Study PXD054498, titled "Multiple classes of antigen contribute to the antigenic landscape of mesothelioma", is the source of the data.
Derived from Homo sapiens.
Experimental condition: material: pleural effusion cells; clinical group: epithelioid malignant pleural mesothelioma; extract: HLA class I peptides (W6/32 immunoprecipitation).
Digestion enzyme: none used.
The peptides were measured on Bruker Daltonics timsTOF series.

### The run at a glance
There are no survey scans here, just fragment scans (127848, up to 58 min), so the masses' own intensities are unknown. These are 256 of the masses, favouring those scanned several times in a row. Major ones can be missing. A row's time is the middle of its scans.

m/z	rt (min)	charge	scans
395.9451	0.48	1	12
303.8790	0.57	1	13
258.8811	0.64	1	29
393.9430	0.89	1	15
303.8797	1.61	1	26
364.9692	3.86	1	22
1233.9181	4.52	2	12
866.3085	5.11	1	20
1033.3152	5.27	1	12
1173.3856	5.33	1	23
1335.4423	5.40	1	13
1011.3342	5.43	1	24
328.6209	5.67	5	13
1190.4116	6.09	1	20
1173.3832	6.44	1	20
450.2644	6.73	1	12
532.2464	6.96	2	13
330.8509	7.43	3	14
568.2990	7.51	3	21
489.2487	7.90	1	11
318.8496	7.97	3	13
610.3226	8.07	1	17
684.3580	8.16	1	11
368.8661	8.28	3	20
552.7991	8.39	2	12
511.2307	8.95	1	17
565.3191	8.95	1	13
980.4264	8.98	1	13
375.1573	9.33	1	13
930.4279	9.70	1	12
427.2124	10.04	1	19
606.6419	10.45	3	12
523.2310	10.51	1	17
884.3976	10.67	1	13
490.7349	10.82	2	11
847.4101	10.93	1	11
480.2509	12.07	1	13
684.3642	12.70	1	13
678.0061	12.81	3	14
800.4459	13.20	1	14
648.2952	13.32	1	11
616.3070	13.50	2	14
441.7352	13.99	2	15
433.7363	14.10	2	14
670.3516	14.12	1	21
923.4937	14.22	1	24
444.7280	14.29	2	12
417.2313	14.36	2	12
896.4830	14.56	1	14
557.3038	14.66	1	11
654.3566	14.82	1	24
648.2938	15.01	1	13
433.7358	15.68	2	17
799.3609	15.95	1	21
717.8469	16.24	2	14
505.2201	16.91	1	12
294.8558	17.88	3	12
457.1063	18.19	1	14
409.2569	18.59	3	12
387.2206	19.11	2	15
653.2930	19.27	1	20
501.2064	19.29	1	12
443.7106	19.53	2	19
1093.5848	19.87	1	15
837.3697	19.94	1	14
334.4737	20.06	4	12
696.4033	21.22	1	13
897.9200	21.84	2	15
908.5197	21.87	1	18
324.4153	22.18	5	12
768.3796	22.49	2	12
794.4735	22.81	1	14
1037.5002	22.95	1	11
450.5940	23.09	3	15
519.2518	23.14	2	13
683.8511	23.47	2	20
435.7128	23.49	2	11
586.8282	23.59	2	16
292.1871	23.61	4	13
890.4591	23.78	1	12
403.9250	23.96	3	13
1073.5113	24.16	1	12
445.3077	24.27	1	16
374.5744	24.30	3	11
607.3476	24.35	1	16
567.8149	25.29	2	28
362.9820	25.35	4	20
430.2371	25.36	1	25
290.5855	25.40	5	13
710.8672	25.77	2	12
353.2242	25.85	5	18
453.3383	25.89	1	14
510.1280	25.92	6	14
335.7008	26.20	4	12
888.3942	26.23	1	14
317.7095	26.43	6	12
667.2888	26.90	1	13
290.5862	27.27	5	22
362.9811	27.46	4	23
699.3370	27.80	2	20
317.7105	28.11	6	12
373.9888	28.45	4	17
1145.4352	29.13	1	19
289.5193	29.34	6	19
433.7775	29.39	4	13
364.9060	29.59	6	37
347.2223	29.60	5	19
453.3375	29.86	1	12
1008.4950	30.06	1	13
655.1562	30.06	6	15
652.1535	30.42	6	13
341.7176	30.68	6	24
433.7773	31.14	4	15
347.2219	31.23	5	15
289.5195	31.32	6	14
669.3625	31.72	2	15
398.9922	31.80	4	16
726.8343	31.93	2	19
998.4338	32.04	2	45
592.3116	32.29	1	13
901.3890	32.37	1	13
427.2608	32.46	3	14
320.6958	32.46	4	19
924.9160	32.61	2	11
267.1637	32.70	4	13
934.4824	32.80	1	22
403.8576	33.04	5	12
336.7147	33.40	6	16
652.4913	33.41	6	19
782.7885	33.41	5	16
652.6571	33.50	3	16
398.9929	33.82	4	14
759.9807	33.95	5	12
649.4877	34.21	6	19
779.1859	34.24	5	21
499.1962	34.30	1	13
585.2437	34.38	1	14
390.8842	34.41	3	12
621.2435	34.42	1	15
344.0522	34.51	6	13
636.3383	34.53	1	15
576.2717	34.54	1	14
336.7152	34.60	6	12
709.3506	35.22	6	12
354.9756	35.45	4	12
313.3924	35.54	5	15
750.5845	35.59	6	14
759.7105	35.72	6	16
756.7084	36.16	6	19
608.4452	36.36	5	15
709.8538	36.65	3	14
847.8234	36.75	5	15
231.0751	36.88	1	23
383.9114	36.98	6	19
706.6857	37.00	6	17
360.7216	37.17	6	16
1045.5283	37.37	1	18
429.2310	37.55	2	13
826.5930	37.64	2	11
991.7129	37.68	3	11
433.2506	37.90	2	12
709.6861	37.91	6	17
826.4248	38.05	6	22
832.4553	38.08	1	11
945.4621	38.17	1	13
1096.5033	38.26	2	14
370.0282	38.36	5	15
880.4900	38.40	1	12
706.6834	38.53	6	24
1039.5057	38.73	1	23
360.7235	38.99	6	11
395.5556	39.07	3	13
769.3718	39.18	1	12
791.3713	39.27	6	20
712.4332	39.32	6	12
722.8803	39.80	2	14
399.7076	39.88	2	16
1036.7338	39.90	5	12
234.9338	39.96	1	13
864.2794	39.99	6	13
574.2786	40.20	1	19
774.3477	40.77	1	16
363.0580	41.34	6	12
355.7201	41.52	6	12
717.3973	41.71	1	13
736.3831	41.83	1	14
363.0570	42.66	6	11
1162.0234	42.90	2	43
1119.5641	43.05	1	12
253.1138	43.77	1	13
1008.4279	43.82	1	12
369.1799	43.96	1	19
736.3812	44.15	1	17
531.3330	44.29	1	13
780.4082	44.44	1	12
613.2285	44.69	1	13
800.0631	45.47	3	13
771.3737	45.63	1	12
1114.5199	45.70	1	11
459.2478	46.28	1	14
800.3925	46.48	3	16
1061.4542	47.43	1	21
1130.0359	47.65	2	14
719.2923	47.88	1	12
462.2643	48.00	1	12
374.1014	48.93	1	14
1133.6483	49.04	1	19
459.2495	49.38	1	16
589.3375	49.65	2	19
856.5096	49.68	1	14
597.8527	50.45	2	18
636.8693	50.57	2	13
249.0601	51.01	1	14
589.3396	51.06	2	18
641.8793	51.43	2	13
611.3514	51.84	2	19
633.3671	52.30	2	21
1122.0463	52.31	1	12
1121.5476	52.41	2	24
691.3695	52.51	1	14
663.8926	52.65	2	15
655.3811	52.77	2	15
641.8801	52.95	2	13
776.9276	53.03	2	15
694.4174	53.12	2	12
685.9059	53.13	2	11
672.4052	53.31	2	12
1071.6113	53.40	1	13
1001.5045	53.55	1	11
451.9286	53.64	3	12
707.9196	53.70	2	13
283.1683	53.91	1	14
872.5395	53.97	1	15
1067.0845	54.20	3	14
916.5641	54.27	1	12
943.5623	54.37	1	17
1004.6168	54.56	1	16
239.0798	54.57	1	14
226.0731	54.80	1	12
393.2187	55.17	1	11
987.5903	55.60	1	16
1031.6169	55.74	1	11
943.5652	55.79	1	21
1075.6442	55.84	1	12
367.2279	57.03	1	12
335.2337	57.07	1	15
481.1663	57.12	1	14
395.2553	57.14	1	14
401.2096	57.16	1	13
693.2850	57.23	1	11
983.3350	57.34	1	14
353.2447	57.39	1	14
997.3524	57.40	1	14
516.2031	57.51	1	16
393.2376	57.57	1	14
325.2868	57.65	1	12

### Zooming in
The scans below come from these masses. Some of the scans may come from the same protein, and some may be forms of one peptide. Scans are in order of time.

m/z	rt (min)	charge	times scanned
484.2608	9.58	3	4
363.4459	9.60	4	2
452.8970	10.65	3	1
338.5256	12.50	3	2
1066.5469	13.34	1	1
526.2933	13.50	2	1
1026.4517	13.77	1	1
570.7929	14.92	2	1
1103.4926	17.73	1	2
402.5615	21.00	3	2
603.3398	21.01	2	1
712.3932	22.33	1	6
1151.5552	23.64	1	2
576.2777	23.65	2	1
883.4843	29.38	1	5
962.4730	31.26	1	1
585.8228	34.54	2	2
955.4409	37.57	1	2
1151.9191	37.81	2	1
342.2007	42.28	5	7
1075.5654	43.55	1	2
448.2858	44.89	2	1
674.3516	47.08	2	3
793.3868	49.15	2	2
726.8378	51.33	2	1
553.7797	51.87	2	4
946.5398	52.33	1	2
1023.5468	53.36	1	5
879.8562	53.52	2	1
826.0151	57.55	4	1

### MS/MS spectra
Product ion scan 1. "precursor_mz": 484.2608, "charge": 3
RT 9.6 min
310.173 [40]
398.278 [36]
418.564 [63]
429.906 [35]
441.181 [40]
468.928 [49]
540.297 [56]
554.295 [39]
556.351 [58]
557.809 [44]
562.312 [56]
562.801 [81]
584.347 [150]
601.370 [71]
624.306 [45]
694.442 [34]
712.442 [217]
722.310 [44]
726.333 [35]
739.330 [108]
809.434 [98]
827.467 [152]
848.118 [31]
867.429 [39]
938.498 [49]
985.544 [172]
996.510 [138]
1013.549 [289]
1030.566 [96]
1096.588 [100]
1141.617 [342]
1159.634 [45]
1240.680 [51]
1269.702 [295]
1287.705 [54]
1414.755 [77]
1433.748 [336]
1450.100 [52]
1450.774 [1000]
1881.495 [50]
Matches: {"RIKGEKDWQKY": "99%"}
Assignments: 310.173 y2; 398.278 b3; 556.351 a5; 562.312 b9-18(2+); 562.801 b9-17(2+); 584.347 b5; 624.306 y4; 694.442 b6-18; 712.442 b6; 722.310 y5-17; 739.330 y5; 827.467 b7; 867.429 y6; 985.544 a8; 1013.549 b8; 1141.617 b9; 1269.702 b10; 1450.774 parent

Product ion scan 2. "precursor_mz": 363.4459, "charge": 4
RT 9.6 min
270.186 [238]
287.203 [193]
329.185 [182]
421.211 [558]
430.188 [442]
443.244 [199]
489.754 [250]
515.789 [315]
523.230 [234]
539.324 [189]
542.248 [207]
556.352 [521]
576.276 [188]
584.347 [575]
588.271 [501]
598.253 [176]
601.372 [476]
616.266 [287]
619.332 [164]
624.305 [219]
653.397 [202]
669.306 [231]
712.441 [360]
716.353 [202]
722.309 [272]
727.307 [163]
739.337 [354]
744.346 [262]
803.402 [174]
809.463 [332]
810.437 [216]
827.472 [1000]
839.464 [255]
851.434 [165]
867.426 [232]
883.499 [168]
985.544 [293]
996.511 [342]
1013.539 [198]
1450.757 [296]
Same neutral mass as scan 1, in a different charge state and at about the same time. Recurring here: that scan's b5, b6, b7, b8, y4, y5 and y6.
Matches: {"RIKGEKDWQKY": "99%"}
Assignments: 270.186 b2; 421.211 y3-17; 430.188 internal GEKD; 443.244 internal WQK; 556.352 a5; 584.347 b5; 624.305 y4; 712.441 b6; 722.309 y5-17; 739.337 y5; 809.463 b7-18; 810.437 b7-17; 827.472 b7; 867.426 y6; 985.544 a8; 996.511 b8-17; 1013.539 b8; 1450.757 parent

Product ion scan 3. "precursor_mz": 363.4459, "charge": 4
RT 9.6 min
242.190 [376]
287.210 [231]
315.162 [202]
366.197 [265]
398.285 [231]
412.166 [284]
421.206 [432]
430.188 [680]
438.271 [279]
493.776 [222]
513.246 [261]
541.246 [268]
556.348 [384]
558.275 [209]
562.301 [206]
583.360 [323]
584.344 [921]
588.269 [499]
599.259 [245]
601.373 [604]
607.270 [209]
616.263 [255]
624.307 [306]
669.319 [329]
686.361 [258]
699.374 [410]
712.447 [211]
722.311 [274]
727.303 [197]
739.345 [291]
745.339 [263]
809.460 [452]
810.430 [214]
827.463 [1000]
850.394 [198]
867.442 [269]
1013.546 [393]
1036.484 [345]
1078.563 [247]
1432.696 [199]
The same precursor as scan 2 and at about the same time. The peaks in common include that scan's b5, b6, b7, b8, y4, y5 and y6.
Matches: {"RIKGEKDWQKY": "99%"}
Assignments: 242.190 a2; 315.162 internal KGE; 398.285 b3; 421.206 y3-17; 430.188 internal GEKD; 438.271 b4-17; 556.348 a5; 562.301 b9-18(2+); 584.344 b5; 607.270 y4-17; 624.307 y4; 712.447 b6; 722.311 y5-17; 739.345 y5; 809.460 b7-18; 810.430 b7-17; 827.463 b7; 850.394 y6-17; 867.442 y6; 1013.546 b8; 1036.484 y8-17

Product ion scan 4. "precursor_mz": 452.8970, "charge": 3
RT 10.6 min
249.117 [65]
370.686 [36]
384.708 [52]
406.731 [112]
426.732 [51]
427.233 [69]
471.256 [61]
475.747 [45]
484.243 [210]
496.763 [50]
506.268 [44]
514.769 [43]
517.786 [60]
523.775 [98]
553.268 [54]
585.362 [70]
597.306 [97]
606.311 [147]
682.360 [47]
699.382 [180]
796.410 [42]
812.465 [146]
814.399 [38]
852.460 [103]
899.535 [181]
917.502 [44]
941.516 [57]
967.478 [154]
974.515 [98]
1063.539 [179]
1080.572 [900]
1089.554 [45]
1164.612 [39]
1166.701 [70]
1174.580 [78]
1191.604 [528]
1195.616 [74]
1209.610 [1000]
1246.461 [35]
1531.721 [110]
Matches: {"FEIDGRKNKSY": "90%"}
Assignments: 249.117 a2; 426.732 y7(2+); 484.243 y8(2+); 852.460 y7; 967.478 y8; 1063.539 y9-17; 1080.572 y9; 1191.604 y10-18; 1209.610 y10

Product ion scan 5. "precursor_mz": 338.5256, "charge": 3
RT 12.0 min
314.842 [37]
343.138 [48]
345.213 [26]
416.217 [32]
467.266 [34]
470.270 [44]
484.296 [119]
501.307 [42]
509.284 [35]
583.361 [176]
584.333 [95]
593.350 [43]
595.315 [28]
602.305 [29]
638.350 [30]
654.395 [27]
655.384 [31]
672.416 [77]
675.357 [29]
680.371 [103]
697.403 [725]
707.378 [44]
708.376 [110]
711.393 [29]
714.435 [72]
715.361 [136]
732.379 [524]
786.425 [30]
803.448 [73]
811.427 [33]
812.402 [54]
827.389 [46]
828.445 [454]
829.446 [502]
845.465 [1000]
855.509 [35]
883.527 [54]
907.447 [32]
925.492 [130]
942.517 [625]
Matches: {"APMNVRRGL": "99%"}
Assignments: 314.842 y8(3+); 343.138 internal PMN; 345.213 y3; 484.296 y4-17; 501.307 y4; 583.361 y5-17; 697.403 y6-17; 714.435 y6; 828.445 y7-17; 845.465 y7; 925.492 y8-17; 942.517 y8

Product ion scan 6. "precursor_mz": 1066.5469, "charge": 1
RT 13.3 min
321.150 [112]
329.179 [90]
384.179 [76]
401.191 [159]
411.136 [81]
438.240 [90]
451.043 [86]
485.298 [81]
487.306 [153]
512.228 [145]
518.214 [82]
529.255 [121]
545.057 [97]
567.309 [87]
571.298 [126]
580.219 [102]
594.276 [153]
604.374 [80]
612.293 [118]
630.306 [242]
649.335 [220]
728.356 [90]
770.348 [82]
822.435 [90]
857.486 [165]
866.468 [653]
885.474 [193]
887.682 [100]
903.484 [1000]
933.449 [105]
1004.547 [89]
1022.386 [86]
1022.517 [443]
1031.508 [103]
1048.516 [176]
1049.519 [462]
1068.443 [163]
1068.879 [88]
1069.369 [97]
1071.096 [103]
Matches: {"AETVQTVRY": "99%"}
Assignments: 329.179 internal TVQ; 512.228 b5-17; 529.255 b5; 612.293 b6-18; 630.306 b6; 857.486 a8; 866.468 y7; 885.474 b8; 1049.519 parent-17

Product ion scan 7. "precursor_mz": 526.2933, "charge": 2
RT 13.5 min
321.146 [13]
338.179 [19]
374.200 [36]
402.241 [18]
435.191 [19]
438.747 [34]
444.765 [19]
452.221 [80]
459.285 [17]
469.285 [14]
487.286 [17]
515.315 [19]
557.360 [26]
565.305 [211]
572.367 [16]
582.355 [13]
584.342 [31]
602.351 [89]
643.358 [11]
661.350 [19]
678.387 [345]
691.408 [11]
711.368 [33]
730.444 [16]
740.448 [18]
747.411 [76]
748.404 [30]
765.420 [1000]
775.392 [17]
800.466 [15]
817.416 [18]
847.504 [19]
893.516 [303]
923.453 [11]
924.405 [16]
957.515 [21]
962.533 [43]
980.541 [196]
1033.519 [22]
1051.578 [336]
Matches: {"ASKSLLNRY": "99%"}
Assignments: 338.179 y2; 374.200 b4; 435.191 y3-17; 438.747 y7-17(2+); 452.221 y3; 459.285 a5; 487.286 b5; 565.305 y4; 582.355 b6-18; 678.387 y5; 747.411 y6-18; 748.404 y6-18 isotope; 765.420 y6; 893.516 y7; 962.533 y8-18; 980.541 y8; 1051.578 parent

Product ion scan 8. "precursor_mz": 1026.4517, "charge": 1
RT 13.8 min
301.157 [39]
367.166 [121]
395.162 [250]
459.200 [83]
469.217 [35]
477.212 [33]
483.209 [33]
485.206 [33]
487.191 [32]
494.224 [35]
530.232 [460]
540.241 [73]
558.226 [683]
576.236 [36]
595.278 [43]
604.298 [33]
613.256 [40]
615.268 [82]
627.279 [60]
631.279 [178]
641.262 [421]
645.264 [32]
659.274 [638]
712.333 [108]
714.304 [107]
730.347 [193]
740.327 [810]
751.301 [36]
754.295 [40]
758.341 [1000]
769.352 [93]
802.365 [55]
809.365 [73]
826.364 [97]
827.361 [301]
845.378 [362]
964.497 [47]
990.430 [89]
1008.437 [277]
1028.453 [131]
Matches: {"AEGHYTVSY": "99%"}
Assignments: 367.166 a4; 395.162 b4; 459.200 internal GHYT; 469.217 y4; 487.191 internal EGHY; 530.232 a5; 558.226 b5; 631.279 a6; 641.262 b6-18; 659.274 b6; 730.347 a7; 740.327 b7-18; 758.341 b7; 769.352 y6; 826.364 y7; 827.361 b8-18; 845.378 b8; 1008.437 parent-18

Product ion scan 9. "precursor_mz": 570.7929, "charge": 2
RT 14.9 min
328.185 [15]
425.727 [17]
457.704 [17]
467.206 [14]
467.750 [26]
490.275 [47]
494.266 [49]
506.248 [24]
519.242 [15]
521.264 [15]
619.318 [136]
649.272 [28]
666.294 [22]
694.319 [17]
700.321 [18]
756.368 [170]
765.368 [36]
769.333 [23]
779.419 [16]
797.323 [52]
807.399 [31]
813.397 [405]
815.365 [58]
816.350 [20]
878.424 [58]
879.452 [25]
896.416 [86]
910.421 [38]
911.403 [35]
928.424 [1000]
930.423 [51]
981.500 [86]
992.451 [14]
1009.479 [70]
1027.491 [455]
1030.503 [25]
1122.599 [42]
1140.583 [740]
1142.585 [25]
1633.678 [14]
Matches: {"IVDGHERAML": "99%"}
Assignments: 328.185 b3; 490.275 y4; 619.318 y5; 756.368 y6; 779.419 a7; 807.399 b7; 813.397 y7; 910.421 y8-18; 911.403 y8-17; 928.424 y8; 992.451 b9-17; 1009.479 b9; 1027.491 y9; 1140.583 parent

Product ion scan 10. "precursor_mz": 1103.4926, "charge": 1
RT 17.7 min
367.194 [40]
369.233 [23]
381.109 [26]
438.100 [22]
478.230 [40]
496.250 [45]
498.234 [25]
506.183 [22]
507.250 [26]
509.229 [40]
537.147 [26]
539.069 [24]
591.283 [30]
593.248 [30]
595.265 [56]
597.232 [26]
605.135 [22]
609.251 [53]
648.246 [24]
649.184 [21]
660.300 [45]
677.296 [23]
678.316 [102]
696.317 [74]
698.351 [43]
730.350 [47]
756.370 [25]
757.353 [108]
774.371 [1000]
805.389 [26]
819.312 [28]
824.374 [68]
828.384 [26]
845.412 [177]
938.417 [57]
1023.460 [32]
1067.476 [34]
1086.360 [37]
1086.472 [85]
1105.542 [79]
Matches: {"EEAPPATQNF": "99%"}
Assignments: 367.194 internal PPAT; 509.229 y4; 595.265 b6; 660.300 y6-17; 696.317 b7; 756.370 y7-18; 757.353 y7-17; 774.371 y7; 824.374 b8; 828.384 y8-17; 845.412 y8; 938.417 b9; 1086.472 parent-17

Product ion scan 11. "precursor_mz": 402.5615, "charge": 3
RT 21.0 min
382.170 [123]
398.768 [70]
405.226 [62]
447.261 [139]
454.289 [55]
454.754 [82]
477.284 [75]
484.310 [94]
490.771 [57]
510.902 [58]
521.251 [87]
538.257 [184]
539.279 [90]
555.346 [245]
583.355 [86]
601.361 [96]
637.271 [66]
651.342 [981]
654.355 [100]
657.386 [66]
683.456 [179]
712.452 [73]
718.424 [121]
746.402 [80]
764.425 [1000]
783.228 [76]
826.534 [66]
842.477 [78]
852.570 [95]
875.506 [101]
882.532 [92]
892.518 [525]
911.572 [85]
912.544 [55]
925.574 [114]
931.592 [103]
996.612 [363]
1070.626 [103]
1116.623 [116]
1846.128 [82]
Matches: {"AEIKIIREAY": "99%"}
Assignments: 477.284 b8(2+); 484.310 internal EIKI; 538.257 y4; 555.346 b5; 651.342 y5; 764.425 y6; 892.518 y7; 1116.623 y9-18

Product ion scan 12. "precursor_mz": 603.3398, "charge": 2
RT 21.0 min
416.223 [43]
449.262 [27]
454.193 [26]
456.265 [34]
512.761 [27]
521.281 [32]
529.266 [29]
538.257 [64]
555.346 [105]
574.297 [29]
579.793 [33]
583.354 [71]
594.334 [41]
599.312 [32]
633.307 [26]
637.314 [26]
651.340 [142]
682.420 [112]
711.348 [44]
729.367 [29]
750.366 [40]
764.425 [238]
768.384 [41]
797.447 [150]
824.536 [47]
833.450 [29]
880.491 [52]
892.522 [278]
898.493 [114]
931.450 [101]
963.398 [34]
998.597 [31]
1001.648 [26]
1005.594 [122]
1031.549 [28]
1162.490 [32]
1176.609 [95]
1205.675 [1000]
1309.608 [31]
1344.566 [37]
The same neutral mass as scan 11, in a different charge state and at about the same time. The peaks in common include scan 11's b5, y4, y5, y6 and y7.
Matches: {"AEIKIIREAY": "99%"}
Assignments: 538.257 y4; 555.346 b5; 594.334 parent-18(2+); 651.340 y5; 764.425 y6; 824.536 b7; 892.522 y7; 1005.594 y8; 1205.675 parent

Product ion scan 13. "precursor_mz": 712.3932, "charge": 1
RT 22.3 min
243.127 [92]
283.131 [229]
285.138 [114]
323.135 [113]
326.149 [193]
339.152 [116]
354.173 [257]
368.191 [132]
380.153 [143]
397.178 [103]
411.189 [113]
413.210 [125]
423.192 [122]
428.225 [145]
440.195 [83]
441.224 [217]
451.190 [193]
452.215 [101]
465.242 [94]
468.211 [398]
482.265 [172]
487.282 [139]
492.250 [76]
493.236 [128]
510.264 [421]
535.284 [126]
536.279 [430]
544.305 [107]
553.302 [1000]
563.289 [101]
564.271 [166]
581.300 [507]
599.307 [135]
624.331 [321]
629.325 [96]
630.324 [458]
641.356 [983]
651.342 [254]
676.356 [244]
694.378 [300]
Matches: {"APGQGGIL": "99%"}
Assignments: 354.173 b4; 397.178 internal PGQGG; 411.189 b5; 451.190 b6-17; 468.211 b6; 487.282 y5; 510.264 internal PGQGGI; 544.305 y6; 553.302 a7; 563.289 b7-18; 564.271 b7-17; 581.300 b7; 624.331 y7-17; 641.356 y7; 694.378 parent-18

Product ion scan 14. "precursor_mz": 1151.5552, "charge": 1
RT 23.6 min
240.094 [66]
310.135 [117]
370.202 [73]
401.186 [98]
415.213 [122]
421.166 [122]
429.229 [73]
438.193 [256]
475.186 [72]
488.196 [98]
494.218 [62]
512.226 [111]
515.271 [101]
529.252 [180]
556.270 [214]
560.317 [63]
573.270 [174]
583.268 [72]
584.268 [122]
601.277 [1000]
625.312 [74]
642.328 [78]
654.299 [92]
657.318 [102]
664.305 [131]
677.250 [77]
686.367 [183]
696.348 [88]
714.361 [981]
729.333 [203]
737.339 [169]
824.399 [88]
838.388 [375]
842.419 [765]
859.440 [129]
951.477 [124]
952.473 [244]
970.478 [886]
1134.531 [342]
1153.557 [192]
Matches: {"AEITGEIQQY": "99%"}
Assignments: 310.135 y2; 370.202 internal IQQ; 415.213 b4; 438.193 y3; 583.268 b6-18; 601.277 b6; 686.367 a7; 696.348 b7-18; 714.361 b7; 737.339 y6; 824.399 b8-18; 838.388 y7; 842.419 b8; 951.477 y8; 952.473 b9-18; 970.478 b9; 1134.531 parent-17

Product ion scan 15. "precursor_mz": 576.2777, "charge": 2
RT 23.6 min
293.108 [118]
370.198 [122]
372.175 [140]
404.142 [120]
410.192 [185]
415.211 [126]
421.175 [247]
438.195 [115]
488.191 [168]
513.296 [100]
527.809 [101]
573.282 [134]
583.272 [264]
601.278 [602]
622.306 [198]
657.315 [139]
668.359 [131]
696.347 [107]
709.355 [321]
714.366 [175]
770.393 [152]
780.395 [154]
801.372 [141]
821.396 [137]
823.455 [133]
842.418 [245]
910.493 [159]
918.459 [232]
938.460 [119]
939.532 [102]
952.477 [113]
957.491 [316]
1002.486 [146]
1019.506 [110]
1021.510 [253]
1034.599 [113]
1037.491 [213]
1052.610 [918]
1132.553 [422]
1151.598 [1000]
The same neutral mass as scan 14, at another charge and at about the same time. Recurring here: scan 14's b4, b6, b7, b8 and y3.
Matches: {"AEITGEIQQY": "90%"}
Assignments: 293.108 y2-17; 415.211 b4; 438.195 y3; 573.282 a6; 583.272 b6-18; 601.278 b6; 696.347 b7-18; 714.366 b7; 842.418 b8

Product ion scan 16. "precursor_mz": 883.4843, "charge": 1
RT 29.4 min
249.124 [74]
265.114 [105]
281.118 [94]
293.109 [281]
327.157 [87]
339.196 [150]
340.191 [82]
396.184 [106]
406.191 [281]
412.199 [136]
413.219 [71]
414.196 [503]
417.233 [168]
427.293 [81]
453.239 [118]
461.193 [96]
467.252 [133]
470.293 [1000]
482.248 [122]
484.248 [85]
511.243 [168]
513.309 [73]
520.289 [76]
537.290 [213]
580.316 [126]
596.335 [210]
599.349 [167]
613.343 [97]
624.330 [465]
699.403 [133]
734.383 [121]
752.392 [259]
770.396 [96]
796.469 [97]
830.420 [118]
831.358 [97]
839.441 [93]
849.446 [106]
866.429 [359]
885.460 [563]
Matches: {"SPTQPIQL": "98%"}
Assignments: 339.196 internal QPI; 396.184 b4-18; 414.196 b4; 467.252 internal QPIQ; 470.293 y4; 511.243 b5; 596.335 a6; 624.330 b6; 699.403 y6; 734.383 b7-18; 752.392 b7; 796.469 y7

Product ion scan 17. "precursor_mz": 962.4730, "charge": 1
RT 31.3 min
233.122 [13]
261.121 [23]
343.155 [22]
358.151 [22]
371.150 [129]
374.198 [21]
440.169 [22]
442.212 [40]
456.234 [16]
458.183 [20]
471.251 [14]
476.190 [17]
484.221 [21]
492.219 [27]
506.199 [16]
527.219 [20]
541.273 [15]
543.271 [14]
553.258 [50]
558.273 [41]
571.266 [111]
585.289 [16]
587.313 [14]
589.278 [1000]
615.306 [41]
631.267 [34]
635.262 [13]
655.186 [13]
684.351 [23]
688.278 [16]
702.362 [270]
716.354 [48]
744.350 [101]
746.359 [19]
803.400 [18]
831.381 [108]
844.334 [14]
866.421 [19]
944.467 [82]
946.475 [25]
Matches: {"PYLPSGESL": "99%"}
Assignments: 233.122 a2; 261.121 b2; 371.150 internal PSGE; 374.198 b3; 458.183 internal PSGES; 471.251 b4; 492.219 y5; 571.266 y6-18; 587.313 a6; 589.278 y6; 615.306 b6; 684.351 y7-18; 702.362 y7; 716.354 a7; 744.350 b7; 831.381 b8; 944.467 parent-18

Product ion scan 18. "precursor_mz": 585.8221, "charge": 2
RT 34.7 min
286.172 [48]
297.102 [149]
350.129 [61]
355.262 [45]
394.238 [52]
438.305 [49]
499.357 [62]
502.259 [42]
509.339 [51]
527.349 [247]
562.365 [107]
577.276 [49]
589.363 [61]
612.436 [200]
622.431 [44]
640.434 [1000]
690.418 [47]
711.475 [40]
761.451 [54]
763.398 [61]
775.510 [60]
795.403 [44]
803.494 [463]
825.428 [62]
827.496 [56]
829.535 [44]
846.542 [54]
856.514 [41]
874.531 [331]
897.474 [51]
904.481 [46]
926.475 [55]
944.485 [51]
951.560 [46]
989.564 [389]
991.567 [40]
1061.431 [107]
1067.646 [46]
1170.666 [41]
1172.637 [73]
Matches: {"KLITAIYADY": "99%"}
Assignments: 286.172 internal ITA; 297.102 y2; 350.129 y3-18; 355.262 b3; 438.305 b4-18; 499.357 a5; 509.339 b5-18; 527.349 b5; 612.436 a6; 622.431 b6-18; 640.434 b6; 775.510 a7; 803.494 b7; 846.542 a8; 856.514 b8-18; 874.531 b8; 989.564 b9

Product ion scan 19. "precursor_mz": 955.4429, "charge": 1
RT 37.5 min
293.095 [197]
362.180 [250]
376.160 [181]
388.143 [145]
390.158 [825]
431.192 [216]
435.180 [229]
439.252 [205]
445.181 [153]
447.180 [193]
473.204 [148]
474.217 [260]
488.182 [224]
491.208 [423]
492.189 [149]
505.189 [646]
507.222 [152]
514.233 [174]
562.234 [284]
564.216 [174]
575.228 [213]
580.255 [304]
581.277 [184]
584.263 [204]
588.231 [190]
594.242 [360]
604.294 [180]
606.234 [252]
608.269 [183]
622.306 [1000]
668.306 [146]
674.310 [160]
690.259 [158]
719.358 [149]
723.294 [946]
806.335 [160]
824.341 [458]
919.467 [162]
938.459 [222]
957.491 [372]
Matches: {"AFDPYETL": "99%"}
Assignments: 390.158 internal PYE; 431.192 b4; 491.208 internal PYET; 505.189 internal DPYE; 594.242 b5; 604.294 y5-18; 622.306 y5; 723.294 b6; 806.335 b7-18; 824.341 b7

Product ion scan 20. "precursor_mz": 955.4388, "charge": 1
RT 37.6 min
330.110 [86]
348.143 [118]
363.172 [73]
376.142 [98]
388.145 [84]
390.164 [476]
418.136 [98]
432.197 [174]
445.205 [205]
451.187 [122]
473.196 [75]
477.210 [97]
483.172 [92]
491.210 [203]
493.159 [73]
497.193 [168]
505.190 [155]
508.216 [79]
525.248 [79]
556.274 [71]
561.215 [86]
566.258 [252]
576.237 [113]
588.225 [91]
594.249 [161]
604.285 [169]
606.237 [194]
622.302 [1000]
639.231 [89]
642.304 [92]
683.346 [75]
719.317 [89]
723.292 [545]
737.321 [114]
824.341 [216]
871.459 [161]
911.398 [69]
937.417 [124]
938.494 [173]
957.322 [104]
The same precursor as scan 19 and at about the same time. Recurring here: that scan's b5, b6, b7 and y5.
Matches: {"AFDPYETL": "99%"}
Assignments: 376.142 internal DPY; 390.164 internal PYE; 491.210 internal PYET; 505.190 internal DPYE; 525.248 y4; 566.258 a5; 576.237 b5-18; 594.249 b5; 604.285 y5-18; 622.302 y5; 719.317 y6-18; 723.292 b6; 737.321 y6; 824.341 b7; 937.417 parent-18

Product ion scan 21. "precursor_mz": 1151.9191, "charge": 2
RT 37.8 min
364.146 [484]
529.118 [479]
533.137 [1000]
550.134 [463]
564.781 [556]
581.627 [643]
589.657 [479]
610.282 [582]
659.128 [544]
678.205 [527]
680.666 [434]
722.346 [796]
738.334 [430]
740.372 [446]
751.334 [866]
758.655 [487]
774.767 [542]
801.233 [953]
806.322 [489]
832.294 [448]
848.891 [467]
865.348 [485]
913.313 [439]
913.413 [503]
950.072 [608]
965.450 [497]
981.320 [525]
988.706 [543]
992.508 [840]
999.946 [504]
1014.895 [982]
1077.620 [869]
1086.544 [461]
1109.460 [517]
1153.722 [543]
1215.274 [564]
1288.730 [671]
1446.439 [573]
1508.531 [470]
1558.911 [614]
Matches: unassigned

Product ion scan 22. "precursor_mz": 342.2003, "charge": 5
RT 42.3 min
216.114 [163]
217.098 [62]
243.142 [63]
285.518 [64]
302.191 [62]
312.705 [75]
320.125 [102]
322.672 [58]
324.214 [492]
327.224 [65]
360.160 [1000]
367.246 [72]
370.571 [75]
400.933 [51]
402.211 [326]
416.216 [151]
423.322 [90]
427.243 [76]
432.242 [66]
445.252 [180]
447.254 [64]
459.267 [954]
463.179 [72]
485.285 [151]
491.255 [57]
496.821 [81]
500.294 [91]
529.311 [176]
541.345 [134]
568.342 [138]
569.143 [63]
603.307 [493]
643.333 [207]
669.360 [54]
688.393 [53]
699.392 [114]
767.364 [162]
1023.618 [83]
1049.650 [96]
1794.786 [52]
Matches: unidentified

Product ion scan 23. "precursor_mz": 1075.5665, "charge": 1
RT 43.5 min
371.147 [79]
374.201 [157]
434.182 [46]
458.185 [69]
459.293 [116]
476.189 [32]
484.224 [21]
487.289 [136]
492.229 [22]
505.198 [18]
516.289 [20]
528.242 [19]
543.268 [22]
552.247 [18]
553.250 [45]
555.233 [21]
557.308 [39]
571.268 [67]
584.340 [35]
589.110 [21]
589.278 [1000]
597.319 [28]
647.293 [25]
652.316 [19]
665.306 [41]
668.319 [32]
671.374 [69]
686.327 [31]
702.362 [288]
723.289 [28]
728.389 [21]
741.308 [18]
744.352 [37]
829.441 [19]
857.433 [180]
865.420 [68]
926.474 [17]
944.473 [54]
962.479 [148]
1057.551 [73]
Relative to scan 17, the neutral mass is about 113.09 Da heavier. Recurring here: scan 17's y5, y6 and y7. Shifted by that mass: that scan's b3 to 487.289 (b4 here), b4 to 584.340 (b5 here), b6 to 728.389 (b7 here), b7 to 857.433 (b8 here), b8 to 944.473 (b9 here).
Matches: {"LPYLPSGESL": "99%"}
Assignments: 374.201 b3; 458.185 internal PSGES; 459.293 a4; 487.289 b4; 492.229 y5; 571.268 y6-18; 584.340 b5; 589.278 y6; 671.374 b6; 702.362 y7; 728.389 b7; 829.441 a8; 857.433 b8; 865.420 y8; 926.474 b9-18; 944.473 b9; 962.479 y9; 1057.551 parent-18

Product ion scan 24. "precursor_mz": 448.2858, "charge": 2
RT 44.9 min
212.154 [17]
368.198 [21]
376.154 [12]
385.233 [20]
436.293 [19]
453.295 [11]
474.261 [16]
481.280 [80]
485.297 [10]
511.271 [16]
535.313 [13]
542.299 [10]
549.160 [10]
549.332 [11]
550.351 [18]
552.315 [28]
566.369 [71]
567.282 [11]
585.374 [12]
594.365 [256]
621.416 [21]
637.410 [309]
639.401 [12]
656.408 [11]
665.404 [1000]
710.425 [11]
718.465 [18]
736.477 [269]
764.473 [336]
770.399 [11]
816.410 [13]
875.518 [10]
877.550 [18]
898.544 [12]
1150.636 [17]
Matches: {"RPGGILAVL": "85%", "VRPGALAVL": "10%"}
Different peptides fit this precursor.
Assignments under the best match: 368.198 b4; 481.280 b5; 566.369 a6; 585.374 y6; 594.365 b6; 637.410 a7; 665.404 b7; 736.477 a8; 764.473 b8

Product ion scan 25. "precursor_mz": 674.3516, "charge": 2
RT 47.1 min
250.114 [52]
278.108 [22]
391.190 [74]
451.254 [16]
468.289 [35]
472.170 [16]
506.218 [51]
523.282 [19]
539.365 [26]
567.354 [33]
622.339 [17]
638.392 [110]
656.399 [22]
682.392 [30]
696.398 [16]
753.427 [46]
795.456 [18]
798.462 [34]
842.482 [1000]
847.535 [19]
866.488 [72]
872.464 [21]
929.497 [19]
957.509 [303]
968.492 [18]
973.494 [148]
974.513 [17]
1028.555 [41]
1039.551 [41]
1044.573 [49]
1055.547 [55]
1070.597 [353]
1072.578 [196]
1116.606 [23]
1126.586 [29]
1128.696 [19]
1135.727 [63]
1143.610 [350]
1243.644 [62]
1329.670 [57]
Matches: {"NYLDPRITVAW": "99%"}
Assignments: 250.114 a2; 278.108 b2; 391.190 b3; 468.289 internal PRIT; 506.218 b4; 567.354 internal PRITV; 638.392 internal PRITVA; 842.482 y7; 872.464 b7; 957.509 y8; 973.494 b8; 974.513 b8 isotope; 1044.573 a9; 1055.547 b9-17; 1070.597 y9; 1072.578 b9; 1126.586 b10-17; 1143.610 b10

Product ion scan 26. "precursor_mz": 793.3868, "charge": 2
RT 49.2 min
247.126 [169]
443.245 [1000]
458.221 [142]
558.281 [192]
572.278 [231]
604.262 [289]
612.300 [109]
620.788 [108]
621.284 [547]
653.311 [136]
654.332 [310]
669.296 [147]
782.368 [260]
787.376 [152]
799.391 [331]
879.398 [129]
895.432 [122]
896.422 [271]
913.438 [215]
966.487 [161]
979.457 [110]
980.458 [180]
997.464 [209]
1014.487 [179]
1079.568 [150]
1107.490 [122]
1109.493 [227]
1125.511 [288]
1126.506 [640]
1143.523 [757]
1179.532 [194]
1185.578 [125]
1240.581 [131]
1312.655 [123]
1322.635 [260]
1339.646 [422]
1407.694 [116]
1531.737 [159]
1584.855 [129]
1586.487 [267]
Matches: none found

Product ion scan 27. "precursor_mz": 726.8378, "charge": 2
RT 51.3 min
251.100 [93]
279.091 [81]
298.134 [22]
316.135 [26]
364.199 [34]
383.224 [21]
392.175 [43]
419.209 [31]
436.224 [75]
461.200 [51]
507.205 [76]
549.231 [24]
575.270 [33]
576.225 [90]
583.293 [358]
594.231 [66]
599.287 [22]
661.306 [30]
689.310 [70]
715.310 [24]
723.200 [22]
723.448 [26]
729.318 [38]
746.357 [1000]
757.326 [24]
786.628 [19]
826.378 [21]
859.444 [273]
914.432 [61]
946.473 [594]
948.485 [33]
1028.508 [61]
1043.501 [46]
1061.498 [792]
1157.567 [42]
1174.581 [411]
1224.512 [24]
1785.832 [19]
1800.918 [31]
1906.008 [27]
Matches: {"DYLDSIYFNRF": "99%"}
Assignments: 251.100 a2; 279.091 b2; 392.175 b3; 419.209 y3-17; 436.224 y3; 507.205 b4; 576.225 b5-18; 583.293 y4; 594.231 b5; 689.310 b6-18; 729.318 y5-17; 746.357 y5; 859.444 y6; 946.473 y7; 1043.501 y8-18; 1061.498 y8; 1157.567 y9-17; 1174.581 y9

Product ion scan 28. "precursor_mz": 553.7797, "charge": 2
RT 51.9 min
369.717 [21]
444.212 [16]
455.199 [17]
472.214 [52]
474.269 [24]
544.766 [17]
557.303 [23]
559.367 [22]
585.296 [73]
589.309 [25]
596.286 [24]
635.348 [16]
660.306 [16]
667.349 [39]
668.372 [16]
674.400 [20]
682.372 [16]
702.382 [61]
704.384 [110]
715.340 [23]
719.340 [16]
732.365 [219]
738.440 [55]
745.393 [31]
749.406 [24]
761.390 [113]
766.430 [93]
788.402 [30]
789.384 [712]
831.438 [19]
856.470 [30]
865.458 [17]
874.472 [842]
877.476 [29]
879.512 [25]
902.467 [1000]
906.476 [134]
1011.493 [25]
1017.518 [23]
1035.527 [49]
Matches: {"AEDRLFGLW": "99%"}
Assignments: 444.212 a4; 472.214 b4; 557.303 a5; 585.296 b5; 635.348 y5; 715.340 b6-17; 732.365 b6; 761.390 a7; 789.384 b7; 874.472 a8; 902.467 b8; 906.476 y7; 1017.518 y8-18; 1035.527 y8

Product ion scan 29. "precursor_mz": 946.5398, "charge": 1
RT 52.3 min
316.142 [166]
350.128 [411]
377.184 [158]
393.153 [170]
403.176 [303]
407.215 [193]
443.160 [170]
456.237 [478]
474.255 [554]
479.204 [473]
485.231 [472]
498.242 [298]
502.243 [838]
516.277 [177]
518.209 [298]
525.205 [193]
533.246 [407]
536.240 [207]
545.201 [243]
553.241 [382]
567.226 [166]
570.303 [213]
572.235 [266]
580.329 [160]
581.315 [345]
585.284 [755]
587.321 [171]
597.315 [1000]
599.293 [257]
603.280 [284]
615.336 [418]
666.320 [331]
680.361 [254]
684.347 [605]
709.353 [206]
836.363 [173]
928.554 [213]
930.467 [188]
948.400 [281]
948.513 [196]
Matches: {"VESSVISLL": "98%"}
Assignments: 316.142 b3; 403.176 b4; 474.255 a5; 502.243 b5; 597.315 b6-18; 615.336 b6; 684.347 b7-18; 928.554 parent-18

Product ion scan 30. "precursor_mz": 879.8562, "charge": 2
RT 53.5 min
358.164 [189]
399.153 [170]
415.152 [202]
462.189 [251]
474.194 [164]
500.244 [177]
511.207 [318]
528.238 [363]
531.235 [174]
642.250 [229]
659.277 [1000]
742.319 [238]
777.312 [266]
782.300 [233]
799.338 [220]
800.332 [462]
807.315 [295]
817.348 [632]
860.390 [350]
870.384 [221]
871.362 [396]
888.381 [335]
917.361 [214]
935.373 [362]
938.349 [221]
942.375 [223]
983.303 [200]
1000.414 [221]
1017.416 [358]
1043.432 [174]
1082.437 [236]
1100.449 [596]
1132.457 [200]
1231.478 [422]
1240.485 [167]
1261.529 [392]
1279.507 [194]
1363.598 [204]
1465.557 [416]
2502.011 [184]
Matches: {"GQNDLMGTAEDFADQF": "99%"}
Assignments: 415.152 b4; 462.189 y4-18; 474.194 internal NDLM; 500.244 a5; 511.207 b5-17; 528.238 b5; 642.250 b6-17; 659.277 b6; 742.319 y6; 799.338 b8-18; 800.332 b8-17; 817.348 b8; 860.390 a9; 870.384 b9-18; 871.362 y7; 888.381 b9; 942.375 y8; 1000.414 b10-17; 1017.416 b10; 1043.432 y9; 1082.437 y10-18; 1100.449 y10; 1132.457 b11; 1231.478 y11; 1261.529 b12-18; 1279.507 b12; 1465.557 b14

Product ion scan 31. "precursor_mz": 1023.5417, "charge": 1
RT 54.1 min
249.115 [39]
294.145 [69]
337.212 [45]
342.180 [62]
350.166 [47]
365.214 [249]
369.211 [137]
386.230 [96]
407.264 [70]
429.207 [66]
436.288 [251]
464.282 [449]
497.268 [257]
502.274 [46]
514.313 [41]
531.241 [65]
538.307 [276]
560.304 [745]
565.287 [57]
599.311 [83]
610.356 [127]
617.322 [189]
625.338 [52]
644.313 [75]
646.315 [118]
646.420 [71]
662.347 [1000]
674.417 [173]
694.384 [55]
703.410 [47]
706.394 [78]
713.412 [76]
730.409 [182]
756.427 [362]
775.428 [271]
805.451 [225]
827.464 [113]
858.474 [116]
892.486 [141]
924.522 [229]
Matches: {"TFLPTGLQF": "99%"}
Assignments: 249.115 b2; 294.145 y2; 369.211 internal LPTG; 497.268 internal PTGLQ; 560.304 b5; 565.287 y5; 599.311 b6-18; 617.322 b6; 662.347 y6; 730.409 b7; 775.428 y7; 858.474 b8
Further peaks fit a co-eluting peptide: VPAPVPLMSL [z=1] - 350.166 y3; 365.214 b4; 464.282 b5; 674.417 b7; 756.427 y7; 805.451 b8; 827.464 y8; 892.486 b9; 924.522 y9

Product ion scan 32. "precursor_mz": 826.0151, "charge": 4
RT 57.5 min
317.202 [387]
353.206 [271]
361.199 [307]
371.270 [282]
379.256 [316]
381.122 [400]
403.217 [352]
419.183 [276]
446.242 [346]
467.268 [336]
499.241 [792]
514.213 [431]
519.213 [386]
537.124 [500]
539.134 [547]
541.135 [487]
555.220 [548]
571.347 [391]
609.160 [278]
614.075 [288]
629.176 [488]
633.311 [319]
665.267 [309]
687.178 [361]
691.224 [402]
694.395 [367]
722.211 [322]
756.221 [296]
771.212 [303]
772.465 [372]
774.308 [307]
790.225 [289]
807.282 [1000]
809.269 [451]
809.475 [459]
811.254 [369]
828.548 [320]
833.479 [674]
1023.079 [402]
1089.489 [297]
Matches: no confident match

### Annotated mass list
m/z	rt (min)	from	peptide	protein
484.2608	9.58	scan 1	RIKGEKDWQKY	TOP1
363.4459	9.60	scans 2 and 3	RIKGEKDWQKY	TOP1
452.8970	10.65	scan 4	FEIDGRKNKSY	KAT5
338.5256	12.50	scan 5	APMNVRRGL	KLHL12
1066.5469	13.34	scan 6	AETVQTVRY	SPART
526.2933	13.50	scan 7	ASKSLLNRY	SSR2
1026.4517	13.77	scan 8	AEGHYTVSY	SPART
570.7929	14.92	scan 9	IVDGHERAML	KAT5
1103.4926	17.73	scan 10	EEAPPATQNF	PTPA
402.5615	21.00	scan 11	AEIKIIREAY	SPART
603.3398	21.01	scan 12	AEIKIIREAY	SPART
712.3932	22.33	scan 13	APGQGGIL	SSR2
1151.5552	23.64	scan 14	AEITGEIQQY	SOS2 (or a close relative)
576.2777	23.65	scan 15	AEITGEIQQY	SOS2 (or a close relative)
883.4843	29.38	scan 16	SPTQPIQL	ADRM1
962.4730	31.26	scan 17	PYLPSGESL	ADRM1
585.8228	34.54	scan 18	KLITAIYADY	WDR11
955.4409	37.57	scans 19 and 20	AFDPYETL	SOS2
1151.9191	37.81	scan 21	unlabelled	-
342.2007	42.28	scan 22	unlabelled	-
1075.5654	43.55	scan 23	LPYLPSGESL	ADRM1
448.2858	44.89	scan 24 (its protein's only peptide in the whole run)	RPGGILAVL	COMTD1 (rests on one peptide)
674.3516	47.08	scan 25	NYLDPRITVAW	TOP1
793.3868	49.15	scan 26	unlabelled	-
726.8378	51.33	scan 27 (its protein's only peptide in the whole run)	DYLDSIYFNRF	GRK6 (rests on one peptide)
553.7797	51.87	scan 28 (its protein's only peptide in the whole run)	AEDRLFGLW	TMEM37 (rests on one peptide)
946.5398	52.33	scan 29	VESSVISLL	WDR11
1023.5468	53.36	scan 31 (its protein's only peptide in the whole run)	TFLPTGLQF	CPQ (rests on one peptide)
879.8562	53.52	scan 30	GQNDLMGTAEDFADQF	SURF4
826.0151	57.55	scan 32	unlabelled	-

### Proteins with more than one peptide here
- Scans 1, 2, 3 and 25: 2 peptides of DNA topoisomerase 1 (TOP1, P11387). These scans cover residues 434-444 and 722-732 of its 765 residues.
- Scans 4 and 9: 2 peptides of Histone acetyltransferase KAT5 (KAT5, Q92993). These scans cover residues 302-312 and 480-489 of its 513 residues.
- Scans 6, 8, 11 and 12: 3 peptides of Spartin (SPART, Q8N0X7). These scans cover residues 11-20, 179-187 and 569-577 of its 666 residues.
- Scans 7 and 13: 2 peptides of Translocon-associated protein subunit beta (SSR2, P43308). These scans cover residues 25-33 and 127-134 of its 183 residues.
- Scans 14, 15, 19 and 20: 2 peptides of Son of sevenless homolog 2 (SOS2, Q07890). These scans cover residues 289-296 and 963-972 of its 1332 residues. 1 of the peptides could also come from a close relative.
- Scans 16, 17 and 23: 3 peptides of Proteasomal ubiquitin receptor ADRM1 (ADRM1, Q16186). These scans cover residues 257-264 and 311-320 of its 407 residues.
- Scans 18 and 29: 2 peptides of WD repeat-containing protein 11 (WDR11, Q9BZH6). These scans cover residues 652-660 and 1174-1183 of its 1224 residues.